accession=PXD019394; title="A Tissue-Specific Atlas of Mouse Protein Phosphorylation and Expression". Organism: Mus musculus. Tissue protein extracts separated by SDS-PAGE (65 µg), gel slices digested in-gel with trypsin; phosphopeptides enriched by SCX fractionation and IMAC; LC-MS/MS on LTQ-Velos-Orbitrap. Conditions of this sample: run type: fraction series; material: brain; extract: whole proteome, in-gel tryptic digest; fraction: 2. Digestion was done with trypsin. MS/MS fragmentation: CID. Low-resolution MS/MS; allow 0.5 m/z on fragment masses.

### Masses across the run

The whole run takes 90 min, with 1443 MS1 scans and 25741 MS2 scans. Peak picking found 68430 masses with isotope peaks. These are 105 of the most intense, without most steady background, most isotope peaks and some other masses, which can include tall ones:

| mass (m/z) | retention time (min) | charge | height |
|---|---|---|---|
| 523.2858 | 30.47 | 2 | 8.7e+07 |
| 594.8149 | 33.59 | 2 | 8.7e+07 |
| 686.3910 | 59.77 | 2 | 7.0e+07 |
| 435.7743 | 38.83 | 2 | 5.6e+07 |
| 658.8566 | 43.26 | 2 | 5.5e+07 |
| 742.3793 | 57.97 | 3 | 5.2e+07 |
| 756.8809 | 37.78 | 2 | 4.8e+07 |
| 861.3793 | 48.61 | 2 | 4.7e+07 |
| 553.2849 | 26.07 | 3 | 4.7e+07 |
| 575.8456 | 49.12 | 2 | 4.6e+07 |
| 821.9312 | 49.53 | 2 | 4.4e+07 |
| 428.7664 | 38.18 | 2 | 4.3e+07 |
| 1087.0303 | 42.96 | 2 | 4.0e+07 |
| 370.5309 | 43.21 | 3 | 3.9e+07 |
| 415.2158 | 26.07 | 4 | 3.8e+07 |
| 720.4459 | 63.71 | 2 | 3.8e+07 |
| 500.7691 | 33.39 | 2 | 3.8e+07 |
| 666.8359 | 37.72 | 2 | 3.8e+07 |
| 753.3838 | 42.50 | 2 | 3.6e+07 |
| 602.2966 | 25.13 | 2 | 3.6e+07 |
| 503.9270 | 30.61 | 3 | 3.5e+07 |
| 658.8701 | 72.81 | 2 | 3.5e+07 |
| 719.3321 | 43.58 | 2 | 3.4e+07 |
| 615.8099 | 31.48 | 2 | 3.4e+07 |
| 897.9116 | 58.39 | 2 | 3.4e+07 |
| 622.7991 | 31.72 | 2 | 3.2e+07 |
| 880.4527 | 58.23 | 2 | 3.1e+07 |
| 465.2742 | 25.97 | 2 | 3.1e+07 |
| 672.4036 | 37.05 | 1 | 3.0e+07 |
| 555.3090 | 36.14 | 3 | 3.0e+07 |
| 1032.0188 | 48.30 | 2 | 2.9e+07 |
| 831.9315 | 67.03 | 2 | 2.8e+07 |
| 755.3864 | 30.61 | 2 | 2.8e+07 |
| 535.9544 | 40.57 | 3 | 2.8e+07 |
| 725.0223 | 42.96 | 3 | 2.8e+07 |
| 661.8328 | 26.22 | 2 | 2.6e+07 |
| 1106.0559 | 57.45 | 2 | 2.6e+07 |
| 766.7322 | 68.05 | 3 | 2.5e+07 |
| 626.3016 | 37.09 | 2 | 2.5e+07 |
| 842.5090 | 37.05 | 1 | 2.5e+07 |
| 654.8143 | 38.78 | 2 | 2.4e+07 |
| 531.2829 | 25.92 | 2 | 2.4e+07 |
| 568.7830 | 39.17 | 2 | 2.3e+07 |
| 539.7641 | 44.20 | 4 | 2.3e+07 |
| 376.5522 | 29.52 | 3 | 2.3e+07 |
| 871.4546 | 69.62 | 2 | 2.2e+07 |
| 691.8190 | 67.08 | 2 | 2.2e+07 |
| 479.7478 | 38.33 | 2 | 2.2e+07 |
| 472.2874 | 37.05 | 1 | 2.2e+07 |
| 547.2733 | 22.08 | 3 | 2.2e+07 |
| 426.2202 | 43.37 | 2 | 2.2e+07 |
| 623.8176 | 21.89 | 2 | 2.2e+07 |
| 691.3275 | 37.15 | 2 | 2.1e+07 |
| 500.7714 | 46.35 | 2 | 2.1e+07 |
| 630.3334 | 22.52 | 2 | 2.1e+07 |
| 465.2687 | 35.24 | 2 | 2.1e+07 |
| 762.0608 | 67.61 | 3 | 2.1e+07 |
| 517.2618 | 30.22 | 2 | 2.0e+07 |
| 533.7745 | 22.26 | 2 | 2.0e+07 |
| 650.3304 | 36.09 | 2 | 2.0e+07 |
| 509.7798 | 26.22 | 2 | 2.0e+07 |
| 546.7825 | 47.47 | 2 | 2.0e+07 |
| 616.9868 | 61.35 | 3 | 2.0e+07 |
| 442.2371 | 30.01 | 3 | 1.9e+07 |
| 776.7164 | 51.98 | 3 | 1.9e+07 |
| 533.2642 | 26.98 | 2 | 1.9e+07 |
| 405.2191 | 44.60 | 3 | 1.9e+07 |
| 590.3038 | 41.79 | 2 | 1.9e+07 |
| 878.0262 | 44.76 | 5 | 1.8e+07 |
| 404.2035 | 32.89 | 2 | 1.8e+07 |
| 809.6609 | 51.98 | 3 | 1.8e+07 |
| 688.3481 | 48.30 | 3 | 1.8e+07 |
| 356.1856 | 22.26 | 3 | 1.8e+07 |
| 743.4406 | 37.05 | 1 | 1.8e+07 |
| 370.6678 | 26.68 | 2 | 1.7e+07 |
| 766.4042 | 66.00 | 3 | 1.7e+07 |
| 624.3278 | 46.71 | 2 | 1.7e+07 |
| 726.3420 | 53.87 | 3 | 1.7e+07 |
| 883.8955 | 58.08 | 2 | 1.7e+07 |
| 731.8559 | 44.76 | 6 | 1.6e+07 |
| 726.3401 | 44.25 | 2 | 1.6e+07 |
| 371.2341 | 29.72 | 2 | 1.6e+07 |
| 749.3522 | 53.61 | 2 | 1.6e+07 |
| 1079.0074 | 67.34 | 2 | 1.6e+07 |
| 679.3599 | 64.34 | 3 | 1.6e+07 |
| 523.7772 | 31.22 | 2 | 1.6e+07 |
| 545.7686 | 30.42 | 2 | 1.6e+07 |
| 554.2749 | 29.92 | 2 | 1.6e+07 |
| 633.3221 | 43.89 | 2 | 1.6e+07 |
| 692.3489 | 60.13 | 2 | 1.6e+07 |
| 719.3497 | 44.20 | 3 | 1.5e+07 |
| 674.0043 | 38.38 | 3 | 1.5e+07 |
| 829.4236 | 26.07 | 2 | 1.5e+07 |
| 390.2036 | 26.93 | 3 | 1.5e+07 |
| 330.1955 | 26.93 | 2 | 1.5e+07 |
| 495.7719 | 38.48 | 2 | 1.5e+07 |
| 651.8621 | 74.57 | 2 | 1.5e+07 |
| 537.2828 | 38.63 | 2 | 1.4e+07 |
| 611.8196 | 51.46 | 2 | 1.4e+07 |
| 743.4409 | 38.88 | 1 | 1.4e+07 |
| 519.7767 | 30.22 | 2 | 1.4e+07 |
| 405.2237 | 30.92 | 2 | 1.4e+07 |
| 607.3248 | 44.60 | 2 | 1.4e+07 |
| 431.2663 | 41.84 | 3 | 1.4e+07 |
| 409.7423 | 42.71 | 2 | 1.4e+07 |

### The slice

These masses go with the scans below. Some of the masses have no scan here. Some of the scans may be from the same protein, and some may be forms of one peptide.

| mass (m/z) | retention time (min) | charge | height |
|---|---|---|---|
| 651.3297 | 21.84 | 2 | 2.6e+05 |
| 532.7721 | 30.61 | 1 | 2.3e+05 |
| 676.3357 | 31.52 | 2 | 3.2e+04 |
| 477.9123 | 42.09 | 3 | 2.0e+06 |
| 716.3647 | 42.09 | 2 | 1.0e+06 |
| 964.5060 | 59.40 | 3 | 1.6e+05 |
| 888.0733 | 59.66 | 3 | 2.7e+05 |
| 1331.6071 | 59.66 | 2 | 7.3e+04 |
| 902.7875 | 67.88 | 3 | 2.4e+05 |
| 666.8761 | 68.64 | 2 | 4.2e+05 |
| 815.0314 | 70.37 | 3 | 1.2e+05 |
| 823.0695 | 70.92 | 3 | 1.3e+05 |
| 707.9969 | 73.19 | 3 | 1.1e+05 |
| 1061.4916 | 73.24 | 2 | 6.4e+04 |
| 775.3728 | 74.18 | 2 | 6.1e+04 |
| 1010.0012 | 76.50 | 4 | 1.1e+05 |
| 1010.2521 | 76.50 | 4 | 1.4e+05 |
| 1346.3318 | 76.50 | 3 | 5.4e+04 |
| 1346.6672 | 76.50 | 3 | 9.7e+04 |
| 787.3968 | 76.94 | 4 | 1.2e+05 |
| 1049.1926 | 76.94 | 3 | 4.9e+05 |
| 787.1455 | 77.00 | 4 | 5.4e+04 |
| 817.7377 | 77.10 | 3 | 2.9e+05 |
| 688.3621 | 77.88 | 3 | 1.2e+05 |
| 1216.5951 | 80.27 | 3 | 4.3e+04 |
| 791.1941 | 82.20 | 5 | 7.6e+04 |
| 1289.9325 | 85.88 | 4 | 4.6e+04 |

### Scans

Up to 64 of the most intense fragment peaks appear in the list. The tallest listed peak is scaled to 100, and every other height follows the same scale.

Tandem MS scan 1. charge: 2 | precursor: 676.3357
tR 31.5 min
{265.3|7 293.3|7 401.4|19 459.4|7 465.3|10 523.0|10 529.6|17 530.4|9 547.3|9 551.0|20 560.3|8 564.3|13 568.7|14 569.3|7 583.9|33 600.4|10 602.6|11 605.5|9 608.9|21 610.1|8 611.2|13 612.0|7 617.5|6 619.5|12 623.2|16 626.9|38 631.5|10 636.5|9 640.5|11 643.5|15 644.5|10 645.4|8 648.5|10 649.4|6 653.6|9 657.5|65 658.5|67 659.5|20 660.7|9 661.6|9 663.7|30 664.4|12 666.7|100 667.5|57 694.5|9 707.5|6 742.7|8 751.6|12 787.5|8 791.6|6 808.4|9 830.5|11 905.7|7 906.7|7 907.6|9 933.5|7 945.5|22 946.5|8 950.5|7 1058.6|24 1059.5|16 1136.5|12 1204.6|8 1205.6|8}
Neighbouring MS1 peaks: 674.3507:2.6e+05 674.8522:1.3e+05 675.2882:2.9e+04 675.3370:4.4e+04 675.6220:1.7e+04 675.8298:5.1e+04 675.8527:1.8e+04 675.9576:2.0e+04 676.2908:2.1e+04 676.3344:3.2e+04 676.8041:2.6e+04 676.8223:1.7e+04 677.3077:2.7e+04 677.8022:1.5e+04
Peak identities:
y4+	465.3
y5+ +V	564.3
y6+ +V	663.7
y7+ +Q	791.6
y10+ +TDE	1136.5
y10++	568.7
b5+	560.3
b7+ +QV	787.5
b11+	1204.6
y5-NH3+	547.3
precursor-H2O++	666.7
Best hit: TLTDEQVVM[+15.9949]GNK with an M+1 precursor
Probability: 65%
Could also be: something unlisted, 35%
Source protein: Vacuolar protein sorting-associated protein 8 homolog (Vps8, Q0P5W1), if the peptide is right

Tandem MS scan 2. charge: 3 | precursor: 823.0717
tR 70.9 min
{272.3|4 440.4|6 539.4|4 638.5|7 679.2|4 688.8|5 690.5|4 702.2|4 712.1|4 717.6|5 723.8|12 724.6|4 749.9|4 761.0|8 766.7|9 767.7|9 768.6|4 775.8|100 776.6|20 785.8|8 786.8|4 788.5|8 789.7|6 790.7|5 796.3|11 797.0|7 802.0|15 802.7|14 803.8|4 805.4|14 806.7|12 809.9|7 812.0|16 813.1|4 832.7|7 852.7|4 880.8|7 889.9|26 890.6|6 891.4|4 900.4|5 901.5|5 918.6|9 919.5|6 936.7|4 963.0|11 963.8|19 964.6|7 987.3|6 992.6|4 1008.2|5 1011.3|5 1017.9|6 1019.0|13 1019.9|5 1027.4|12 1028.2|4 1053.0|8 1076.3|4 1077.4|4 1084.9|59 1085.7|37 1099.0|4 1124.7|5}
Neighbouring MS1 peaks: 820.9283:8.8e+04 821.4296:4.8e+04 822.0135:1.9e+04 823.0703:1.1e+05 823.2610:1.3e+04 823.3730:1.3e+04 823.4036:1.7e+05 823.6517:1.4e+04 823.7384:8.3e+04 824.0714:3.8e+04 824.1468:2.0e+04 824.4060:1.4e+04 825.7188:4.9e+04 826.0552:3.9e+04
Peak identities:
y3+ +QHR	440.4
y4+ +V	539.4
y5+ +V	638.5
y9+	1124.7
y13++	775.8
y15++ +DI	889.9
y16++ +M[+15.9949]	963.0
y17++ +Q	1027.4
y18++ +D	1084.9
y18+++	723.8
b5+	690.5
b6+ +D	805.4
b7+ +I	918.6
y13-H2O++	766.7
b6-NH3+	788.5
b7-NH3+	901.5
b7+ iso1	919.5
Best hit: WLDQM[+15.9949]DIPNTLEDLEVVQHR
Probability: 99%
Source protein: Spectrin beta chain, erythrocytic (Sptb, P15508)

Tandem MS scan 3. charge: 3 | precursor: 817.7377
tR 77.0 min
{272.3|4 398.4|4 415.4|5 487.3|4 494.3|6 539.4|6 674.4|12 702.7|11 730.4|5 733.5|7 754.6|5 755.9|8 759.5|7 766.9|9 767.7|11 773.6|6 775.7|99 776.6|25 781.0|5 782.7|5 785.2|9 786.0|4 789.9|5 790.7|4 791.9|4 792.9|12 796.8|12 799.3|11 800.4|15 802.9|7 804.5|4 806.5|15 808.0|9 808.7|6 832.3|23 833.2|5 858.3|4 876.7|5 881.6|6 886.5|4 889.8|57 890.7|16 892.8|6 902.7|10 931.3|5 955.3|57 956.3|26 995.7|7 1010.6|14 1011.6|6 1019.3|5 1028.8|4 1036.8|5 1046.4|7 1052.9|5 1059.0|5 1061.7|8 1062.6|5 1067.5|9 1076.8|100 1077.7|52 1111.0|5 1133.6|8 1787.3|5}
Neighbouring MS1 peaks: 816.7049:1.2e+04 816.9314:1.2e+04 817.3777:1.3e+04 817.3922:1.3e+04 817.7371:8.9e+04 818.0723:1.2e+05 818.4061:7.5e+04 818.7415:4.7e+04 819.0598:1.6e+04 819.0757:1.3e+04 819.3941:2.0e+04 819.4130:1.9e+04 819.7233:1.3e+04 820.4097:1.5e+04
Relative to scan 2, this peptide measures about 16.00 Da lighter. Recurring here: scan 2's y4+, y13++ and y15++. Moved by the same mass, divided by the ion's charge: scan 2's b5+ to 674.4, b7+ to 902.7, y16++ to 955.3, y17++ to 1019.3, y18++ to 1076.8.
Peak identities:
y4+	539.4
y6+ +EV	767.7
y8+ +DL	995.7
y13++	775.7
y14++ +I	832.3
y15++ +D	889.8
y16++ +M	955.3
y17++ +Q	1019.3
y18++ +D	1076.8
b3+ +WLD	415.4
b5+ +QM	674.4
b7+ +DI	902.7
y18-H2O++	1067.5
b18-H2O++	1061.7
Best hit: WLDQMDIPNTLEDLEVVQHR
Probability: 90%
Source protein: Spectrin beta chain, erythrocytic (Sptb, P15508)

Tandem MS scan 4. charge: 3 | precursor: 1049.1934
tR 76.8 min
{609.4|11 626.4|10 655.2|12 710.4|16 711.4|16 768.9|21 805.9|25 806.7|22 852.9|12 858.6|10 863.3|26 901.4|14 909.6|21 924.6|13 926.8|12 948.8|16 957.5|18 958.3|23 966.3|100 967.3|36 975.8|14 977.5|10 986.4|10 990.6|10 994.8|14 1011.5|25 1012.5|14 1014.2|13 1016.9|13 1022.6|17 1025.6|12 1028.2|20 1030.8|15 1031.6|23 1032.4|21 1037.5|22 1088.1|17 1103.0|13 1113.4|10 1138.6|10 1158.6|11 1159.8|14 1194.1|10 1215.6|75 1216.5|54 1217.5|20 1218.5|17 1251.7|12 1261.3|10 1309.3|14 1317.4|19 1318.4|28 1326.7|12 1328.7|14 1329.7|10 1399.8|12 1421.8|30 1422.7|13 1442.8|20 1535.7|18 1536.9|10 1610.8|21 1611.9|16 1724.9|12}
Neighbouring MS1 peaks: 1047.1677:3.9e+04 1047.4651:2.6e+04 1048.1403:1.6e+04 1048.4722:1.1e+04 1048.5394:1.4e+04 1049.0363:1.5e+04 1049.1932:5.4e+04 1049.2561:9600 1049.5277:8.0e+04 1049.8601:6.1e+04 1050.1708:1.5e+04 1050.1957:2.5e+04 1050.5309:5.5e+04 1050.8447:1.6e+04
Peak identities:
y5+	609.4
y6+ +T	710.4
y8+ +TL	924.6
y9+ +S	1011.5
y10+ +F	1158.6
y11+ +G	1215.6
y12+ +I	1328.7
y15+ +PAN	1610.8
y15++	805.9
y16+ +N	1724.9
b9+	1138.6
b10+ +L	1251.7
b10++	626.4
b12+ +GI	1421.8
b13+ +N	1535.7
b16++ +PAN	909.6
b17++ +I	966.3
b18++ +G	994.8
b26++ or y13+	1442.8
y9+ iso1	1012.5
y11+ iso1	1216.5
y12+ iso1	1329.7
b12+ iso1	1422.7
b13+ iso1	1536.9
y15+ iso1	1611.9
Best hit: FQEHLQLQNLGINPANIGFSTLTMESDK
Probability: 90%
Source protein: Clathrin heavy chain 1 (Cltc, Q68FD5)

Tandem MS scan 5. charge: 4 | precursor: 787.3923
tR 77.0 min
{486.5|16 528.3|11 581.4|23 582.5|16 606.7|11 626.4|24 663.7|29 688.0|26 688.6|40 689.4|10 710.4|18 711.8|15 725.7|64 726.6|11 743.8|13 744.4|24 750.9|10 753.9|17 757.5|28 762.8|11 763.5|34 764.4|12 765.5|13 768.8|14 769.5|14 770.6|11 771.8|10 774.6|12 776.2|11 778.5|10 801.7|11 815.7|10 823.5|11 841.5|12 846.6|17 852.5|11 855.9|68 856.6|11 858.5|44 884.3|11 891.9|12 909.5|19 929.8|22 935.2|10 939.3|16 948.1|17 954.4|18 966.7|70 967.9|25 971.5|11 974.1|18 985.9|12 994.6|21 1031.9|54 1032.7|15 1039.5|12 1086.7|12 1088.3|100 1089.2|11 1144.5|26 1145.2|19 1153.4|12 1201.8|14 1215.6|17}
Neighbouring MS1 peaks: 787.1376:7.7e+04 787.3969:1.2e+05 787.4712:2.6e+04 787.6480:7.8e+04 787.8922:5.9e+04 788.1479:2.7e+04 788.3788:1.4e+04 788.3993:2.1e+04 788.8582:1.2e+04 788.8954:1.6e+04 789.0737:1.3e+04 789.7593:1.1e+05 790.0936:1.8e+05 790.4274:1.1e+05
Peak identities:
y6+	710.4
y7+ +L	823.5
y11+	1215.6
y14++ +ANI	757.5
y18++	948.1
b10++	626.4
b15++	852.5
b16++ +N	909.5
Best hit: FQEHLQLQNLGINPANIGFSTLTMESDK with an M+1 precursor
Probability: 20%
Could also be: FQEHLQLQNLGIN[+0.9840]PANIGFSTLTMESDK, 15%; FQEHLQLQN[+0.9840]LGINPANIGFSTLTMESDK, 15%; FQ[+0.9840]EHLQLQNLGINPANIGFSTLTMESDK, 5%; something unlisted, 45%
Source protein: Clathrin heavy chain 1 (Cltc, Q68FD5), if the peptide is right

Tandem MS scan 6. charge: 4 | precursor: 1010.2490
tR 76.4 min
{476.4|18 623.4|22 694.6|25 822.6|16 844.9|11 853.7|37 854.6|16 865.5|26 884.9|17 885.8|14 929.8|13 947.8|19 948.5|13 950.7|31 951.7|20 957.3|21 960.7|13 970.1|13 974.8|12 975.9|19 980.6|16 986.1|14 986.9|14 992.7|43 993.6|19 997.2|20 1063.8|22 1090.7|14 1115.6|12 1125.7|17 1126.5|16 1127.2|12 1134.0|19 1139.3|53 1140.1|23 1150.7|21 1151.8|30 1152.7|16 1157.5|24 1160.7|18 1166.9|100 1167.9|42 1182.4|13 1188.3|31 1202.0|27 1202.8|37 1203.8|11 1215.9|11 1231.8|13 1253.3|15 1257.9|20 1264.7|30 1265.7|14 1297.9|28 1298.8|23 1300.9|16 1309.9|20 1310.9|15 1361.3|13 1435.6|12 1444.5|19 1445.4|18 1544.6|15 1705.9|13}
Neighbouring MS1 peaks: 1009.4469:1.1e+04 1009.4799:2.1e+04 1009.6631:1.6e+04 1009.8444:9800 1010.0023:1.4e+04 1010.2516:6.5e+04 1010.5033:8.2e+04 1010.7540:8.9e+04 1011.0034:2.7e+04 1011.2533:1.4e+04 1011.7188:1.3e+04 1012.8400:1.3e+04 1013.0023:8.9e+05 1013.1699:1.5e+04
Peak identities:
y4+	476.4
y5+ +F	623.4
y6+ +A	694.6
y7+ +Q	822.6
y8+ +Q	950.7
y9+ +L	1063.8
y10+ +S	1150.7
y22++	1166.9
y23++ +A	1202.8
y37+++	1264.7
b8+	865.5
b11+ +PVV	1160.7
b12+ +A	1231.8
b17+	1705.9
b17++	853.7
y24-H2O++	1257.9
y8+ iso1	951.7
Best hit: VFTSDISDPVVASTSQAPGMN[+0.9840]LSHSASSLSLQQAFSELK
Probability: 50%
Could also be: VFTSDISDPVVASTSQAPGMNLSHSASSLSLQQAFSELK with an M+1 precursor, 30%; VFTSDISDPVVASTSQAPGMNLSHSASSLSLQ[+0.9840]QAFSELK, 5%; something unlisted, 15%
Source protein: Serine/threonine-protein kinase WNK1 (Wnk1, P83741)

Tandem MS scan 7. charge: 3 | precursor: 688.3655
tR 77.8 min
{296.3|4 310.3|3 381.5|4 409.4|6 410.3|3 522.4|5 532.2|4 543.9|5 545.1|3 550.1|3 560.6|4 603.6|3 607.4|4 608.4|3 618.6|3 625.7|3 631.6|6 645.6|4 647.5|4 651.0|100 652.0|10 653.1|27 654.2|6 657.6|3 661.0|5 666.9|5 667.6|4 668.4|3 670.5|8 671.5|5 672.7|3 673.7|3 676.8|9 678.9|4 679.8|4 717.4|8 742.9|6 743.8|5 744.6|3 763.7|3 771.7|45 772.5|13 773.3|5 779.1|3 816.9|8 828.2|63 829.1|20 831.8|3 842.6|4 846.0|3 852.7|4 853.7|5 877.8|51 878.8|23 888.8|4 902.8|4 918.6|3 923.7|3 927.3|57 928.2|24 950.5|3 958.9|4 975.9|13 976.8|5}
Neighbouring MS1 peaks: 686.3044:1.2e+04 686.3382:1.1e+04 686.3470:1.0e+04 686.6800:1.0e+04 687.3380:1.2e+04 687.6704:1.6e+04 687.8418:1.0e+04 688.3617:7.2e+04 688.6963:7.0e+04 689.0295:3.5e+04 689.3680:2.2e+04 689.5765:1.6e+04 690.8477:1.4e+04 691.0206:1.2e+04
Peak identities:
y14++	771.7
y15++ +I	828.2
y16++ +V	877.8
y17++ +V	927.3
y18++ +P	975.9
b3+ +LPV	310.3
b4+ +V	409.4
b5+ +I	522.4
b13++	676.8
y5-H2O+	607.4
Best hit: LPVVIGGLLDVDC[+57.0215]SEDVIK plus a sodium ion in place of a proton (+21.982 Da), site not determined
Probability: 90%
Source protein: Clathrin heavy chain 1 (Cltc, Q68FD5)

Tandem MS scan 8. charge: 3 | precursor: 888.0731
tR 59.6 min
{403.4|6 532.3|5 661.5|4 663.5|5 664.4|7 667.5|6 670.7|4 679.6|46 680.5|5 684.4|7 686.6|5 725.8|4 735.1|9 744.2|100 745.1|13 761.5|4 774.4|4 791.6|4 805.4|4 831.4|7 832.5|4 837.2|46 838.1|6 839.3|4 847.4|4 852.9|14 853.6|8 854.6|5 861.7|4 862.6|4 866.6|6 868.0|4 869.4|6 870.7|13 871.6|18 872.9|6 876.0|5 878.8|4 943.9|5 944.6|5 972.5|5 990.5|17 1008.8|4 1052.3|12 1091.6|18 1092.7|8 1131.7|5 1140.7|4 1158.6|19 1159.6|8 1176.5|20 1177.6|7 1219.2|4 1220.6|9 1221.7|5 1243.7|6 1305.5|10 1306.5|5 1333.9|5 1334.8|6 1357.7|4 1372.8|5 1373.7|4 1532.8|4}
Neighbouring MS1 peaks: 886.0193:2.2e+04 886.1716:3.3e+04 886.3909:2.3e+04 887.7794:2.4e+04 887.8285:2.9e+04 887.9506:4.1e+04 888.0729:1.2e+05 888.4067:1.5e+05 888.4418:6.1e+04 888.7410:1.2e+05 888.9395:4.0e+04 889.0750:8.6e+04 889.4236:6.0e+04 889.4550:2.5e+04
Peak identities:
y5+	532.3
y6+ +E	661.5
y7+ +L	774.4
y8+ +G	831.4
y11+ +GDQ	1131.7
y13+ +PE	1357.7
y13++	679.6
y14++ +E	744.2
y16++ +SV	837.2
y18++ +DV	943.9
y20++ +SE	1052.3
b9+	990.5
b11+ +SV	1176.5
b12+ +E	1305.5
y14-H2O++	735.1
b9-H2O+	972.5
b11-H2O+	1158.6
y8+ iso1	832.5
b11-H2O+ iso1	1159.6
b11+ iso1	1177.6
b12+ iso1	1306.5
Best hit: ADEMLSEDVSVEPEGDQGLESLQGK
Probability: 90%
Source protein: Serine/threonine-protein kinase WNK1 (Wnk1, P83741)

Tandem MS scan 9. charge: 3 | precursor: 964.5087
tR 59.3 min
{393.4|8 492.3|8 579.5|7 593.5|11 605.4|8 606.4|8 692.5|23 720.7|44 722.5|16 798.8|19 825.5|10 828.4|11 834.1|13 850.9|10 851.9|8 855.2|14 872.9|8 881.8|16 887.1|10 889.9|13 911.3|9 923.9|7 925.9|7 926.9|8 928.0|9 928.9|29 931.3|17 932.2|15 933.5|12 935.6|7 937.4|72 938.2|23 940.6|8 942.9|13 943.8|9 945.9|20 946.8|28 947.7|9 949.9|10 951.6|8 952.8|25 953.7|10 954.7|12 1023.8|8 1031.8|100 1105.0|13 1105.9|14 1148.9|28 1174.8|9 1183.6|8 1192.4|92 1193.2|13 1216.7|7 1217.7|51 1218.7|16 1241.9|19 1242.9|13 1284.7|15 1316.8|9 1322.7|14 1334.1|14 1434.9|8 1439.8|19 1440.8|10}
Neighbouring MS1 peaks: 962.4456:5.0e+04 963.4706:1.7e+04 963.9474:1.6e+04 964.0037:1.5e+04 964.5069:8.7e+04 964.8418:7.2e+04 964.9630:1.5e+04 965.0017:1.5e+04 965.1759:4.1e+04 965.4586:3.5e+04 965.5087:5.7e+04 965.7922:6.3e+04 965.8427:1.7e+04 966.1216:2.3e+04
Peak identities:
y9+	954.7
y14+	1439.8
y14++	720.7
y16++ +GV	798.8
y17++ +I	855.2
y20++ +PQQ	1031.8
y21++ +M[+15.9949]	1105.0
y22++ +S	1148.9
y23++ +S	1192.4
y24+++ +V	828.4
y26++ +IA	1334.1
b11+	1183.6
y9-NH3+	937.4
b5-NH3+	492.3
b6-NH3+	579.5
b14-H2O+	1434.9
y24++ or y12+	1241.9
y14+ iso1	1440.8
Best hit: QPIAVSSM[+15.9949]PQQIGVPTSSLTQVVHSAGR
Probability: 90%
Source protein: Serine/threonine-protein kinase WNK1 (Wnk1, P83741)

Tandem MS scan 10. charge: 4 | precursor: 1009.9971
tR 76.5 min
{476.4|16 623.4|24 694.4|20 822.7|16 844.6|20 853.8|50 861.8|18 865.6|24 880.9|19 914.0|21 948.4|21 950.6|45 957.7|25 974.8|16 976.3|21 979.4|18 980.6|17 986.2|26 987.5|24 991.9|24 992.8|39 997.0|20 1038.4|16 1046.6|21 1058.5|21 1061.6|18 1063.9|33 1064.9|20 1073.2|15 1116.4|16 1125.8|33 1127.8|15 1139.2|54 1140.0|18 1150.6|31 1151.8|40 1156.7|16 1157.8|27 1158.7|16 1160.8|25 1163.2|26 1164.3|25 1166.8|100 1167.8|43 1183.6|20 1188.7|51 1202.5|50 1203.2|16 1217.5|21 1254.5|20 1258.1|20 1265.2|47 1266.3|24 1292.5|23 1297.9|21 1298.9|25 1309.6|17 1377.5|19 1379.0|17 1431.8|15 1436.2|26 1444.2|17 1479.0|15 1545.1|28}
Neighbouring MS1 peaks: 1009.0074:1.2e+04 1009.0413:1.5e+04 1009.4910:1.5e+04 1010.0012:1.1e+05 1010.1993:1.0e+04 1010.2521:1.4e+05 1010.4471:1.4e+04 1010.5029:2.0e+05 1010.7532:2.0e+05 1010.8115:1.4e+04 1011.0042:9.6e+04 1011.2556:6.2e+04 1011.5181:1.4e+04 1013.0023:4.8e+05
Peak identities:
y4+	476.4
y5+ +F	623.4
y6+ +A	694.4
y7+ +Q	822.7
y8+ +Q	950.6
y9+ +L	1063.9
y10+ +S	1150.6
y22++	1166.8
y23++ +A	1202.5
y31+++	1058.5
y33+++ +SD	1125.8
b8+	865.6
b10+ +PV	1061.6
b11+ +V	1160.8
b17++	853.8
b25++	1265.2
b29++	1444.2
b28-H2O++	1379.0
y9+ iso1	1064.9
Best hit: VFTSDISDPVVASTSQAPGMNLSHSASSLSLQQAFSELK
Probability: 90%
Source protein: Serine/threonine-protein kinase WNK1 (Wnk1, P83741)

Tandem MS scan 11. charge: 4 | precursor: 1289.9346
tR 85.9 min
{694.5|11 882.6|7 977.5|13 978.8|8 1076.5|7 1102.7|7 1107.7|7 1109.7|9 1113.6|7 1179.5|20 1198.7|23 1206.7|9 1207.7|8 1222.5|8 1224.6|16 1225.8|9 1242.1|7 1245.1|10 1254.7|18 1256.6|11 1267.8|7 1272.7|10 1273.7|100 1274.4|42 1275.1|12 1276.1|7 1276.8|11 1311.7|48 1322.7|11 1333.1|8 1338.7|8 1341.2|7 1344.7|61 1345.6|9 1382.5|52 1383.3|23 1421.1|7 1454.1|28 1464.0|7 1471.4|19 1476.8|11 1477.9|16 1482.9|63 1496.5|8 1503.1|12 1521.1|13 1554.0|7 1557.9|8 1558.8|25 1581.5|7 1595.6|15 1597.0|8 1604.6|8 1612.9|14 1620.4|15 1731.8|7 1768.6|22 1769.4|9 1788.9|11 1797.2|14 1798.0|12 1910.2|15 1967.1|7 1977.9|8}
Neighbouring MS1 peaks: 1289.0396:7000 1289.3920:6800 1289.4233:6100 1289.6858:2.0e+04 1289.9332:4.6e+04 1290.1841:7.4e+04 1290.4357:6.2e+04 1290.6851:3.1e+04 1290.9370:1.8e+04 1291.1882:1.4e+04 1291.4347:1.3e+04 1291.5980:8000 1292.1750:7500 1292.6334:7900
Peak identities: no ion series assigned
Best hit: no reliable match

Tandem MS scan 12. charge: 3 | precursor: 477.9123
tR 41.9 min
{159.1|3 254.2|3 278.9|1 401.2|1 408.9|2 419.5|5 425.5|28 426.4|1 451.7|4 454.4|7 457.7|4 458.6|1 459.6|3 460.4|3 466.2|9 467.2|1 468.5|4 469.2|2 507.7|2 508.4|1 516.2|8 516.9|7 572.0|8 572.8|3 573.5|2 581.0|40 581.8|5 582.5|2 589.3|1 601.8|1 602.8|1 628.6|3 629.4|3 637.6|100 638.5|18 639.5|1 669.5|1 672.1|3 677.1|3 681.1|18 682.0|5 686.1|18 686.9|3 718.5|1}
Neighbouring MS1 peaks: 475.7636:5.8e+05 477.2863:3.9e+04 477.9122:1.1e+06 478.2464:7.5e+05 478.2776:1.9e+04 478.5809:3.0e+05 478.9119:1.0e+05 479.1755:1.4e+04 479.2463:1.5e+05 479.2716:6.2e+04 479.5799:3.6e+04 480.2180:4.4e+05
Peak identities:
y7++	408.9
y9++ +NT	516.2
y10++ +E	581.0
y11++ +L	637.6
y11+++	425.5
y12++ +S	681.1
b2+ +AS	159.1
y10-H2O++	572.0
b3-H2O+	254.2
Best hit: ASLENTFIHNTGK
Probability: 90%
Source protein: Receptor-type tyrosine-protein phosphatase zeta (Ptprz1, B9EKR1)

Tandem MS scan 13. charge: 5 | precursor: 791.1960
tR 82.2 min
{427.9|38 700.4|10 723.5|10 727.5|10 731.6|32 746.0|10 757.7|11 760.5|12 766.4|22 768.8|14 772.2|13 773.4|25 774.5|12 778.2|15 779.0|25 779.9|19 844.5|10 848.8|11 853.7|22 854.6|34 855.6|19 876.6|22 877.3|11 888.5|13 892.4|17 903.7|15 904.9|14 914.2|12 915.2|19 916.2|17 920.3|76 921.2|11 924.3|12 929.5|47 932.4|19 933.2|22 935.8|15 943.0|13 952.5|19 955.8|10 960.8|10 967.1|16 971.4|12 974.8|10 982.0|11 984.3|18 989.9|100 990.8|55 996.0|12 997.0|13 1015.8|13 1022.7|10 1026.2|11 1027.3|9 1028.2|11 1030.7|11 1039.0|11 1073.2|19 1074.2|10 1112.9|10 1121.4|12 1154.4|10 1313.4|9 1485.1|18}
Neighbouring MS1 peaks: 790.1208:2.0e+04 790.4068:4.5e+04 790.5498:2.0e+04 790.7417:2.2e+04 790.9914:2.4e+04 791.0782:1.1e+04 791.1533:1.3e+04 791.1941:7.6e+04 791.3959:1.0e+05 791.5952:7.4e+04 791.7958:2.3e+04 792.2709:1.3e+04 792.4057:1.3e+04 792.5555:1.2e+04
Peak identities:
y8+	854.6
y8++	427.9
y19+++	723.5
b6+	778.2
b7+ +H	915.2
b14++	892.4
b16++ +VF	1015.8
b18++ +NY	1154.4
y14++ or y20+++	766.4
y8+ iso1	855.6
Best hit: IIDC[+57.0215]YLHDPLREEEVFNYIHNILSIPGHSAEEK with an M+1 precursor
Probability: 65%
Could also be: IIDC[+57.0215]YLHDPLREEEVFN[+0.9840]YIHNILSIPGHSAEEK, 20%; something unlisted, 15%
Source protein: Vacuolar protein sorting-associated protein 8 homolog (Vps8, Q0P5W1)

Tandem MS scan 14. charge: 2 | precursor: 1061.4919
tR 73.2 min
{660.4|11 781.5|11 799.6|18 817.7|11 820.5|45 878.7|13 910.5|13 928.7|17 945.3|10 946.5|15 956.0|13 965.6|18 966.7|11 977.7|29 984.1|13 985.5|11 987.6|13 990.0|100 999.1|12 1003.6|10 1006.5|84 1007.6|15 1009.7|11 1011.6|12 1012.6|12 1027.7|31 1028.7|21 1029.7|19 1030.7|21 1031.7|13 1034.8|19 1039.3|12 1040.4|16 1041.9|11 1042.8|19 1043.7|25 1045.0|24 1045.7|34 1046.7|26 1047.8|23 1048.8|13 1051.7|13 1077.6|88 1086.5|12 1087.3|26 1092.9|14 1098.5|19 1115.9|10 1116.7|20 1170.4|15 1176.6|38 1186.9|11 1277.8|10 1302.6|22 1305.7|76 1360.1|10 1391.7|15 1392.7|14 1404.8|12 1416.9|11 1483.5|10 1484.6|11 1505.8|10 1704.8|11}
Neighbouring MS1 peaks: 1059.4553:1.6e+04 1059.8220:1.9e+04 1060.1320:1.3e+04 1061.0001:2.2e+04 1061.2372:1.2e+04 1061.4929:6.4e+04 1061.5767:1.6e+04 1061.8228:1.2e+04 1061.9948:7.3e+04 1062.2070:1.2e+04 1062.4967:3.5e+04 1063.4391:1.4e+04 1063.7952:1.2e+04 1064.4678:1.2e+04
Peak identities:
y5+	660.4
y6+ +C[+57.0215]	820.5
y7+ +W	1006.5
y8+ +A	1077.6
y9+ +V	1176.6
y10+ +E	1305.7
y11+ +V	1404.8
y12+ +T	1505.8
b8+	817.7
b9+ +E	946.5
b10+ +V	1045.7
b11+ +A	1116.7
b12+ +W	1302.6
b15+ +C[+57.0215]EL	1704.8
b8-H2O+	799.6
b10-H2O+	1027.7
b11-H2O+	1098.5
y7+ iso1	1007.6
b10-H2O+ iso1	1028.7
b10+ iso1	1046.7
Best hit: GLDTETTVEVAWC[+57.0215]ELQDR
Probability: 99%
Source protein: Serine/threonine-protein kinase WNK1 (Wnk1, P83741)

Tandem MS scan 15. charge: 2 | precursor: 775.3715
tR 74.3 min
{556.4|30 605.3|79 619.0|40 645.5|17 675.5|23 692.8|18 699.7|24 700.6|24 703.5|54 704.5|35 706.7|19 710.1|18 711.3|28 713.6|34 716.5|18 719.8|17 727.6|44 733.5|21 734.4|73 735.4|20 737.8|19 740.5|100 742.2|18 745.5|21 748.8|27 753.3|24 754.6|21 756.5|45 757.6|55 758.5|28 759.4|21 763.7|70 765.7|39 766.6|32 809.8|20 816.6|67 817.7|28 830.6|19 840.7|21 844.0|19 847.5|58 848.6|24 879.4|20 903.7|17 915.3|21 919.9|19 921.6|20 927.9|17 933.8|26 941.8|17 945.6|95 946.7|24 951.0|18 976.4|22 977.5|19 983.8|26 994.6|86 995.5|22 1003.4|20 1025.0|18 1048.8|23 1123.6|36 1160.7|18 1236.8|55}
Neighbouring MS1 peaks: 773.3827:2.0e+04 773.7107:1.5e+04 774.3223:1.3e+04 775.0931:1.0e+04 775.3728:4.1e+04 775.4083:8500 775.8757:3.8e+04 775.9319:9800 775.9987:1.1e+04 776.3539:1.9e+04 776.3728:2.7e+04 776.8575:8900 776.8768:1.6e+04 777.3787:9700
Peak identities:
y5+	605.3
y6+ +E	734.4
y7+ +L	847.5
y8+ +F	994.6
y9+ +E	1123.6
y10+ +L	1236.8
b5+	556.4
b6+ +F	703.5
b7+ +L	816.6
b8+ +E	945.6
b10+ +SQ	1160.7
y6+ iso1	735.4
b7+ iso1	817.7
y7+ iso1	848.6
b8+ iso1	946.7
y8+ iso1	995.5
Best hit: AELLEFLESQQEN
Probability: 99%
Source protein: DnaJ heat shock protein family (Hsp40) member C13 (Dnajc13, D4AFX7)

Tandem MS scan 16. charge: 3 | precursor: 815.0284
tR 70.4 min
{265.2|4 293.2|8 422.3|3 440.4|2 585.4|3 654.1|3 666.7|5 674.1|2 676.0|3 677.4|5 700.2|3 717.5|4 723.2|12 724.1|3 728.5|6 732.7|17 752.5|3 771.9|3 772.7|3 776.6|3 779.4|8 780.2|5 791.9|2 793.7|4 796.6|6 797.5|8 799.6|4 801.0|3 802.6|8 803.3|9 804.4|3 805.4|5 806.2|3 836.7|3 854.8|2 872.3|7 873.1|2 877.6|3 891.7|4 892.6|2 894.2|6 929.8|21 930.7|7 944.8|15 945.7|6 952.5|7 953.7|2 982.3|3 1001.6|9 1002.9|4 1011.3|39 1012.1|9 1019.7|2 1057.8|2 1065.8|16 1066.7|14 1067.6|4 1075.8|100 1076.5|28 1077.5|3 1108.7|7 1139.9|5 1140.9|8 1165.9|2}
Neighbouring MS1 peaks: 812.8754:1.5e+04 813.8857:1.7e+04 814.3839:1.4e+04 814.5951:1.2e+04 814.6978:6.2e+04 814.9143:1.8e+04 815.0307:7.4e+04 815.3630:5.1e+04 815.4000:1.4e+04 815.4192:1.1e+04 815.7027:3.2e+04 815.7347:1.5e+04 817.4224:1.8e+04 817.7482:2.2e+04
Peak identities:
y12++	723.2
y13++ +I	779.4
y16++ +DNA	929.8
y17++ +Y	1011.3
y18++ +E	1075.8
b2+ +YE	293.2
b3+ +E	422.3
b4+ +Y	585.4
b5+ +D	700.2
a2+	265.2
Best hit: YEEYDNAIITMMNHPTDAWK with an M+1 precursor
Probability: 30%
Could also be: YEEYDN[+0.9840]AIITMMNHPTDAWK, 25%; YEEYDNAIITMMN[+0.9840]HPTDAWK, 25%; something unlisted, 20%
Source protein: Clathrin heavy chain 1 (Cltc, Q68FD5)

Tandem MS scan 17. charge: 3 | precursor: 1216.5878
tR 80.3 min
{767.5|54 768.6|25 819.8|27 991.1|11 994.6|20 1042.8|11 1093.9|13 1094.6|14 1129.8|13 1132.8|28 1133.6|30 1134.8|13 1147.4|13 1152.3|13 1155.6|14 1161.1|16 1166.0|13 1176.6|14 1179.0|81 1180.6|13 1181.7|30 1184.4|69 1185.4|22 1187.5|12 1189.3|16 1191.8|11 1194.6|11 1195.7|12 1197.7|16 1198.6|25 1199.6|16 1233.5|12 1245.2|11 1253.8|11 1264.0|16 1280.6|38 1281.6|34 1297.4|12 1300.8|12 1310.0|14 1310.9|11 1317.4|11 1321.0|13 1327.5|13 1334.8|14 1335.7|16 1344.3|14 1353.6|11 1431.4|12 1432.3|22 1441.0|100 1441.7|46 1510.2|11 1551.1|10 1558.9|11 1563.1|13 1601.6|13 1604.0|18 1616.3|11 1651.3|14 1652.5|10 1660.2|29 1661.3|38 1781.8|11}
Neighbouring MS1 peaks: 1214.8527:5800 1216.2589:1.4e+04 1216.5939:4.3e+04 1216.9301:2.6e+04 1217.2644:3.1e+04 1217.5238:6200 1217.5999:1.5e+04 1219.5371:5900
Peak identities:
y7+	767.5
y9+ +NI	994.6
y11+ +SV	1180.6
y16++	819.8
b11+	1280.6
b21++	1184.4
b24++ +TSV	1327.5
b26++ +NI	1441.0
b29++ +PDL	1604.0
b30++ +L	1660.2
y13-H2O+	1334.8
b10-H2O+	1133.6
b26-H2O++	1432.3
y7+ iso1	768.6
b10-H2O+ iso1	1134.8
Best hit: VEYELSEEGDEPQ[+0.9840]YLDLPSTATSVNIPDLLPGR
Probability: 30%
Could also be: VEYELSEEGDEPQYLDLPSTATSVN[+0.9840]IPDLLPGR, 5%; something unlisted, 65%
Source protein: Fibronectin (Fn1, P11276), if the peptide is right

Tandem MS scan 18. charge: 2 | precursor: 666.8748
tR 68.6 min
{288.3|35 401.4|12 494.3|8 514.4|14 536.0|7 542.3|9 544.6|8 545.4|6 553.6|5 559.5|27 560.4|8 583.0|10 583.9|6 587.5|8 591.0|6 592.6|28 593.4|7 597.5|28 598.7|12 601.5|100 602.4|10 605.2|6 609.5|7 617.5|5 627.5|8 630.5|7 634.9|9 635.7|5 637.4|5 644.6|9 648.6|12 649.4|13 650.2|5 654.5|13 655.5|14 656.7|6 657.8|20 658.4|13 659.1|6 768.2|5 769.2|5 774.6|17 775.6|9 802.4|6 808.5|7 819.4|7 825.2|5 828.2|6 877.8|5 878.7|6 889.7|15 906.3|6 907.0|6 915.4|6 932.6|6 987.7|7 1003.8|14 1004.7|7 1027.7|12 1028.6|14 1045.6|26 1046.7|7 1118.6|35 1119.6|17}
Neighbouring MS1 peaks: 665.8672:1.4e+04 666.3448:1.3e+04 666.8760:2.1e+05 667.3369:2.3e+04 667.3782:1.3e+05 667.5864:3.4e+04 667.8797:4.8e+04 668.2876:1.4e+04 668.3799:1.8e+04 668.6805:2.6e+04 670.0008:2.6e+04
Peak identities: no ion series assigned
Best hit: no confident match

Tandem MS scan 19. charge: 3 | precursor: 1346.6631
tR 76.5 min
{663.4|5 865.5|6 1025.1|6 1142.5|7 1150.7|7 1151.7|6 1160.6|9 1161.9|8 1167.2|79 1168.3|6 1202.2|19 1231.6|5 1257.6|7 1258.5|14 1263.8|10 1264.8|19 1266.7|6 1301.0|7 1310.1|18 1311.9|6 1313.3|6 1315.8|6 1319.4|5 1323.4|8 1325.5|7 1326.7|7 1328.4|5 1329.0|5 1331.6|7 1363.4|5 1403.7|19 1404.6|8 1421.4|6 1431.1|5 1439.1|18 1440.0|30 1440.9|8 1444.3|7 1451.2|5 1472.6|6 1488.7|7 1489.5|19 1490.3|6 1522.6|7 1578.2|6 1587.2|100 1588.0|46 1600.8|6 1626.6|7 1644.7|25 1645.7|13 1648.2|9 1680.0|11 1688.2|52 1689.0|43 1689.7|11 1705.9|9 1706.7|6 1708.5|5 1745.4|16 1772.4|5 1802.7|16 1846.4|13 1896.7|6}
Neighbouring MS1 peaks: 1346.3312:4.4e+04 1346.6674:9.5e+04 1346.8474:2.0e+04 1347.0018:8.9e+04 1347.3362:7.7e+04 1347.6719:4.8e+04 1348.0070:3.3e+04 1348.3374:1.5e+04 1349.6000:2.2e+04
Peak identities:
y22++	1167.2
y24++ +QA	1266.7
y25++ +S	1310.1
y28++ +AST	1440.0
y29++ +V	1489.5
y31++ +PV	1587.2
y32++ +D	1644.7
y33++ +S	1688.2
y35+++ +DI	1202.2
y37++ +TS	1896.7
b6+	663.4
b8+ +SD	865.5
b11+ +PVV	1160.6
b12+ +A	1231.6
b17+	1705.9
b29++	1444.3
b34++	1708.5
y24-H2O++	1257.6
b15-H2O+	1488.7
y11+ or y37+++	1264.8
y35++ or b18+	1802.7
b17+ iso1	1706.7
Best hit: VFTSDISDPVVASTSQAPGMNLSHSASSLSLQ[+0.9840]QAFSELK
Probability: 35%
Could also be: VFTSDISDPVVASTSQAPGMNLSHSASSLSLQQ[+0.9840]AFSELK, 35%; VFTSDISDPVVASTSQAPGMN[+0.9840]LSHSASSLSLQQAFSELK, 5%; something unlisted, 25%
Source protein: Serine/threonine-protein kinase WNK1 (Wnk1, P83741), if the peptide is right

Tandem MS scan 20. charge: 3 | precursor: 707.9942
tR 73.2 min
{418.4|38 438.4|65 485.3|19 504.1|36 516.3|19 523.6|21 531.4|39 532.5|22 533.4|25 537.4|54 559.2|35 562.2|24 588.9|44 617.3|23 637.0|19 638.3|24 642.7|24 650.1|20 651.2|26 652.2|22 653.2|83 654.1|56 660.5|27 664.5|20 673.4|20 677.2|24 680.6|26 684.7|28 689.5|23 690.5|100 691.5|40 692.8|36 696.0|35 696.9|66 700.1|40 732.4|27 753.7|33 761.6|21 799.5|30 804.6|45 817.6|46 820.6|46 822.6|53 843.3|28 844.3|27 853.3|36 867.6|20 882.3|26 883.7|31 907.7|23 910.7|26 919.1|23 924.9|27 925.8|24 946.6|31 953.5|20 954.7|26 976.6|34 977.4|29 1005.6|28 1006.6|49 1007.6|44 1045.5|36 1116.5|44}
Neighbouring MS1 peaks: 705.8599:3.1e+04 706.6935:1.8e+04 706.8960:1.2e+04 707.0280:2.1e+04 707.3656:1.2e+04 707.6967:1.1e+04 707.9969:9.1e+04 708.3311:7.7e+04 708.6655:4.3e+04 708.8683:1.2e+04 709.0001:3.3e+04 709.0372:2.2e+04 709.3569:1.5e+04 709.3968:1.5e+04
The same neutral mass as scan 14, at another charge and at about the same time. Shared peaks include scan 14's b8+, b9+, b10+, b11+, y5+, y6+ and y7+.
Peak identities:
y3+ +QDR	418.4
y4+ +L	531.4
y5+ +E	660.5
y6+ +C[+57.0215]	820.6
y7+ +W	1006.6
y9++ +VA	588.9
y12++ +TVE	753.7
y15++ +TET	919.1
y16++ +D	976.6
b5+	516.3
b6+ +T	617.3
b8+ +TV	817.6
b9+ +E	946.6
b10+ +V	1045.5
b10++	523.6
b11+ +A	1116.5
b11++	559.2
b15++	853.3
b8-H2O+	799.5
Best hit: GLDTETTVEVAWC[+57.0215]ELQDR
Probability: 99%
Source protein: Serine/threonine-protein kinase WNK1 (Wnk1, P83741)

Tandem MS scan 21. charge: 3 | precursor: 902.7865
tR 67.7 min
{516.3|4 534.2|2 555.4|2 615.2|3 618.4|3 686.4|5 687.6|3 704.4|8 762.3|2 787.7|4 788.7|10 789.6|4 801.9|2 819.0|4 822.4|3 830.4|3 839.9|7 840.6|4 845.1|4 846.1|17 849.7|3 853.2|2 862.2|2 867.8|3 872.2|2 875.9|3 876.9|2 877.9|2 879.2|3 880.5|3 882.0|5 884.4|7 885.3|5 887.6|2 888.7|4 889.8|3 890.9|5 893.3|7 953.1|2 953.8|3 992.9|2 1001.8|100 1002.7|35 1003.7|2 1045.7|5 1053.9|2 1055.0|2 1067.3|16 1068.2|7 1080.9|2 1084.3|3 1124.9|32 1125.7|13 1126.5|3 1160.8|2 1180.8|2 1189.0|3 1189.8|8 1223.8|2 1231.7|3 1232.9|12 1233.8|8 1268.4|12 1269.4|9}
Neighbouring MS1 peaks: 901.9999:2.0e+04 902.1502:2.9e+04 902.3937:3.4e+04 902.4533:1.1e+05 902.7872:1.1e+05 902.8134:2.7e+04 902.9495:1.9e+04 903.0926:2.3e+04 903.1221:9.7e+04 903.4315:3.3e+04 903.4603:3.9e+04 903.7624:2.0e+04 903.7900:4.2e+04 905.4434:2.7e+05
Peak identities:
y14++	788.7
y15++ +L	845.1
y16++ +S	888.7
y18++ +PE	1001.8
y19++ +M	1067.3
y20++ +D	1124.9
y22++ +SE	1232.9
y23++ +A	1268.4
y23+++	846.1
b7+	704.4
Best hit: AVASEDMPESLPEAEQLLQQHAAIK with an M+1 precursor
Probability: 85%
Could also be: something unlisted, 15%
Source protein: Spectrin beta chain, erythrocytic (Sptb, P15508)

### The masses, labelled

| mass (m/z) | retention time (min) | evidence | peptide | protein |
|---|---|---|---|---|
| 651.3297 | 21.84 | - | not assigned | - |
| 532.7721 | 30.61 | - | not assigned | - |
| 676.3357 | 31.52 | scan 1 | TLTDEQVVM[+15.9949]GNK with an M+1 precursor (uncertain) | Vps8, if the peptide is right |
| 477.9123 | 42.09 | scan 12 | ASLENTFIHNTGK | Ptprz1 |
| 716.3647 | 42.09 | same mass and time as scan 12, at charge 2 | ASLENTFIHNTGK | Ptprz1 |
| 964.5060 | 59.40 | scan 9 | QPIAVSSM[+15.9949]PQQIGVPTSSLTQVVHSAGR | Wnk1 |
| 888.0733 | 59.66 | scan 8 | ADEMLSEDVSVEPEGDQGLESLQGK | Wnk1 |
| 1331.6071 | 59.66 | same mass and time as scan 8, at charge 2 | ADEMLSEDVSVEPEGDQGLESLQGK | Wnk1 |
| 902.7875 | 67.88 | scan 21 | AVASEDMPESLPEAEQLLQQHAAIK with an M+1 precursor | Sptb |
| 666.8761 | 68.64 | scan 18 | not assigned | - |
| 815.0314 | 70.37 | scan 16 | YEEYDNAIITMMNHPTDAWK with an M+1 precursor (modification uncertain) | Cltc |
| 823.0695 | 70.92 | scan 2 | WLDQM[+15.9949]DIPNTLEDLEVVQHR | Sptb |
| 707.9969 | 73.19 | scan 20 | GLDTETTVEVAWC[+57.0215]ELQDR | Wnk1 |
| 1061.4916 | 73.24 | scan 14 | GLDTETTVEVAWC[+57.0215]ELQDR | Wnk1 |
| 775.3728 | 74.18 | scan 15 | AELLEFLESQQEN | Dnajc13 |
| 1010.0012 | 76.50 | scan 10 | VFTSDISDPVVASTSQAPGMNLSHSASSLSLQQAFSELK | Wnk1 |
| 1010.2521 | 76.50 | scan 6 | VFTSDISDPVVASTSQAPGMN[+0.9840]LSHSASSLSLQQAFSELK (modification uncertain) | Wnk1 |
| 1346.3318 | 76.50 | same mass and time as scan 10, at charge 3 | VFTSDISDPVVASTSQAPGMNLSHSASSLSLQQAFSELK | Wnk1 |
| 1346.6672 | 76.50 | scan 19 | VFTSDISDPVVASTSQAPGMNLSHSASSLSLQ[+0.9840]QAFSELK (only a guess) | Wnk1, if the peptide is right |
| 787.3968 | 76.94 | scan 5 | FQEHLQLQNLGINPANIGFSTLTMESDK with an M+1 precursor (only a guess) | Cltc, if the peptide is right |
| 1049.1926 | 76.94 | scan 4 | FQEHLQLQNLGINPANIGFSTLTMESDK | Cltc |
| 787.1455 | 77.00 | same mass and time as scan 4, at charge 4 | FQEHLQLQNLGINPANIGFSTLTMESDK | Cltc |
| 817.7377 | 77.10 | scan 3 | WLDQMDIPNTLEDLEVVQHR | Sptb |
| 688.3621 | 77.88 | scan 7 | LPVVIGGLLDVDC[+57.0215]SEDVIK, carrying a sodium ion in place of a proton (+21.982 Da) at an undetermined site | Cltc |
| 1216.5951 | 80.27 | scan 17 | VEYELSEEGDEPQ[+0.9840]YLDLPSTATSVNIPDLLPGR (only a guess) | Fn1, if the peptide is right |
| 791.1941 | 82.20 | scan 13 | IIDC[+57.0215]YLHDPLREEEVFNYIHNILSIPGHSAEEK with an M+1 precursor (uncertain) | Vps8 |
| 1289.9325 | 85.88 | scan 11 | not assigned | - |

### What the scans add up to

- Scans 2, 3 and 21: 2 peptides of Spectrin beta chain, erythrocytic (Sptb, P15508). These scans cover residues 862-881 and 1075-1099 of its 2128 residues.
- Scans 4, 7 and 16: 3 peptides of Clathrin heavy chain 1 (Cltc, Q68FD5). These scans cover residues 9-36, 812-830 and 1368-1387 of its 1675 residues. Scan 5 may belong here too.
- Scans 6, 8, 9, 10, 14 and 20: 4 peptides of Serine/threonine-protein kinase WNK1 (Wnk1, P83741). These scans cover residues 238-255, 1183-1207, 1224-1251 and 1268-1306 of its 2377 residues. Scan 19 may belong here too.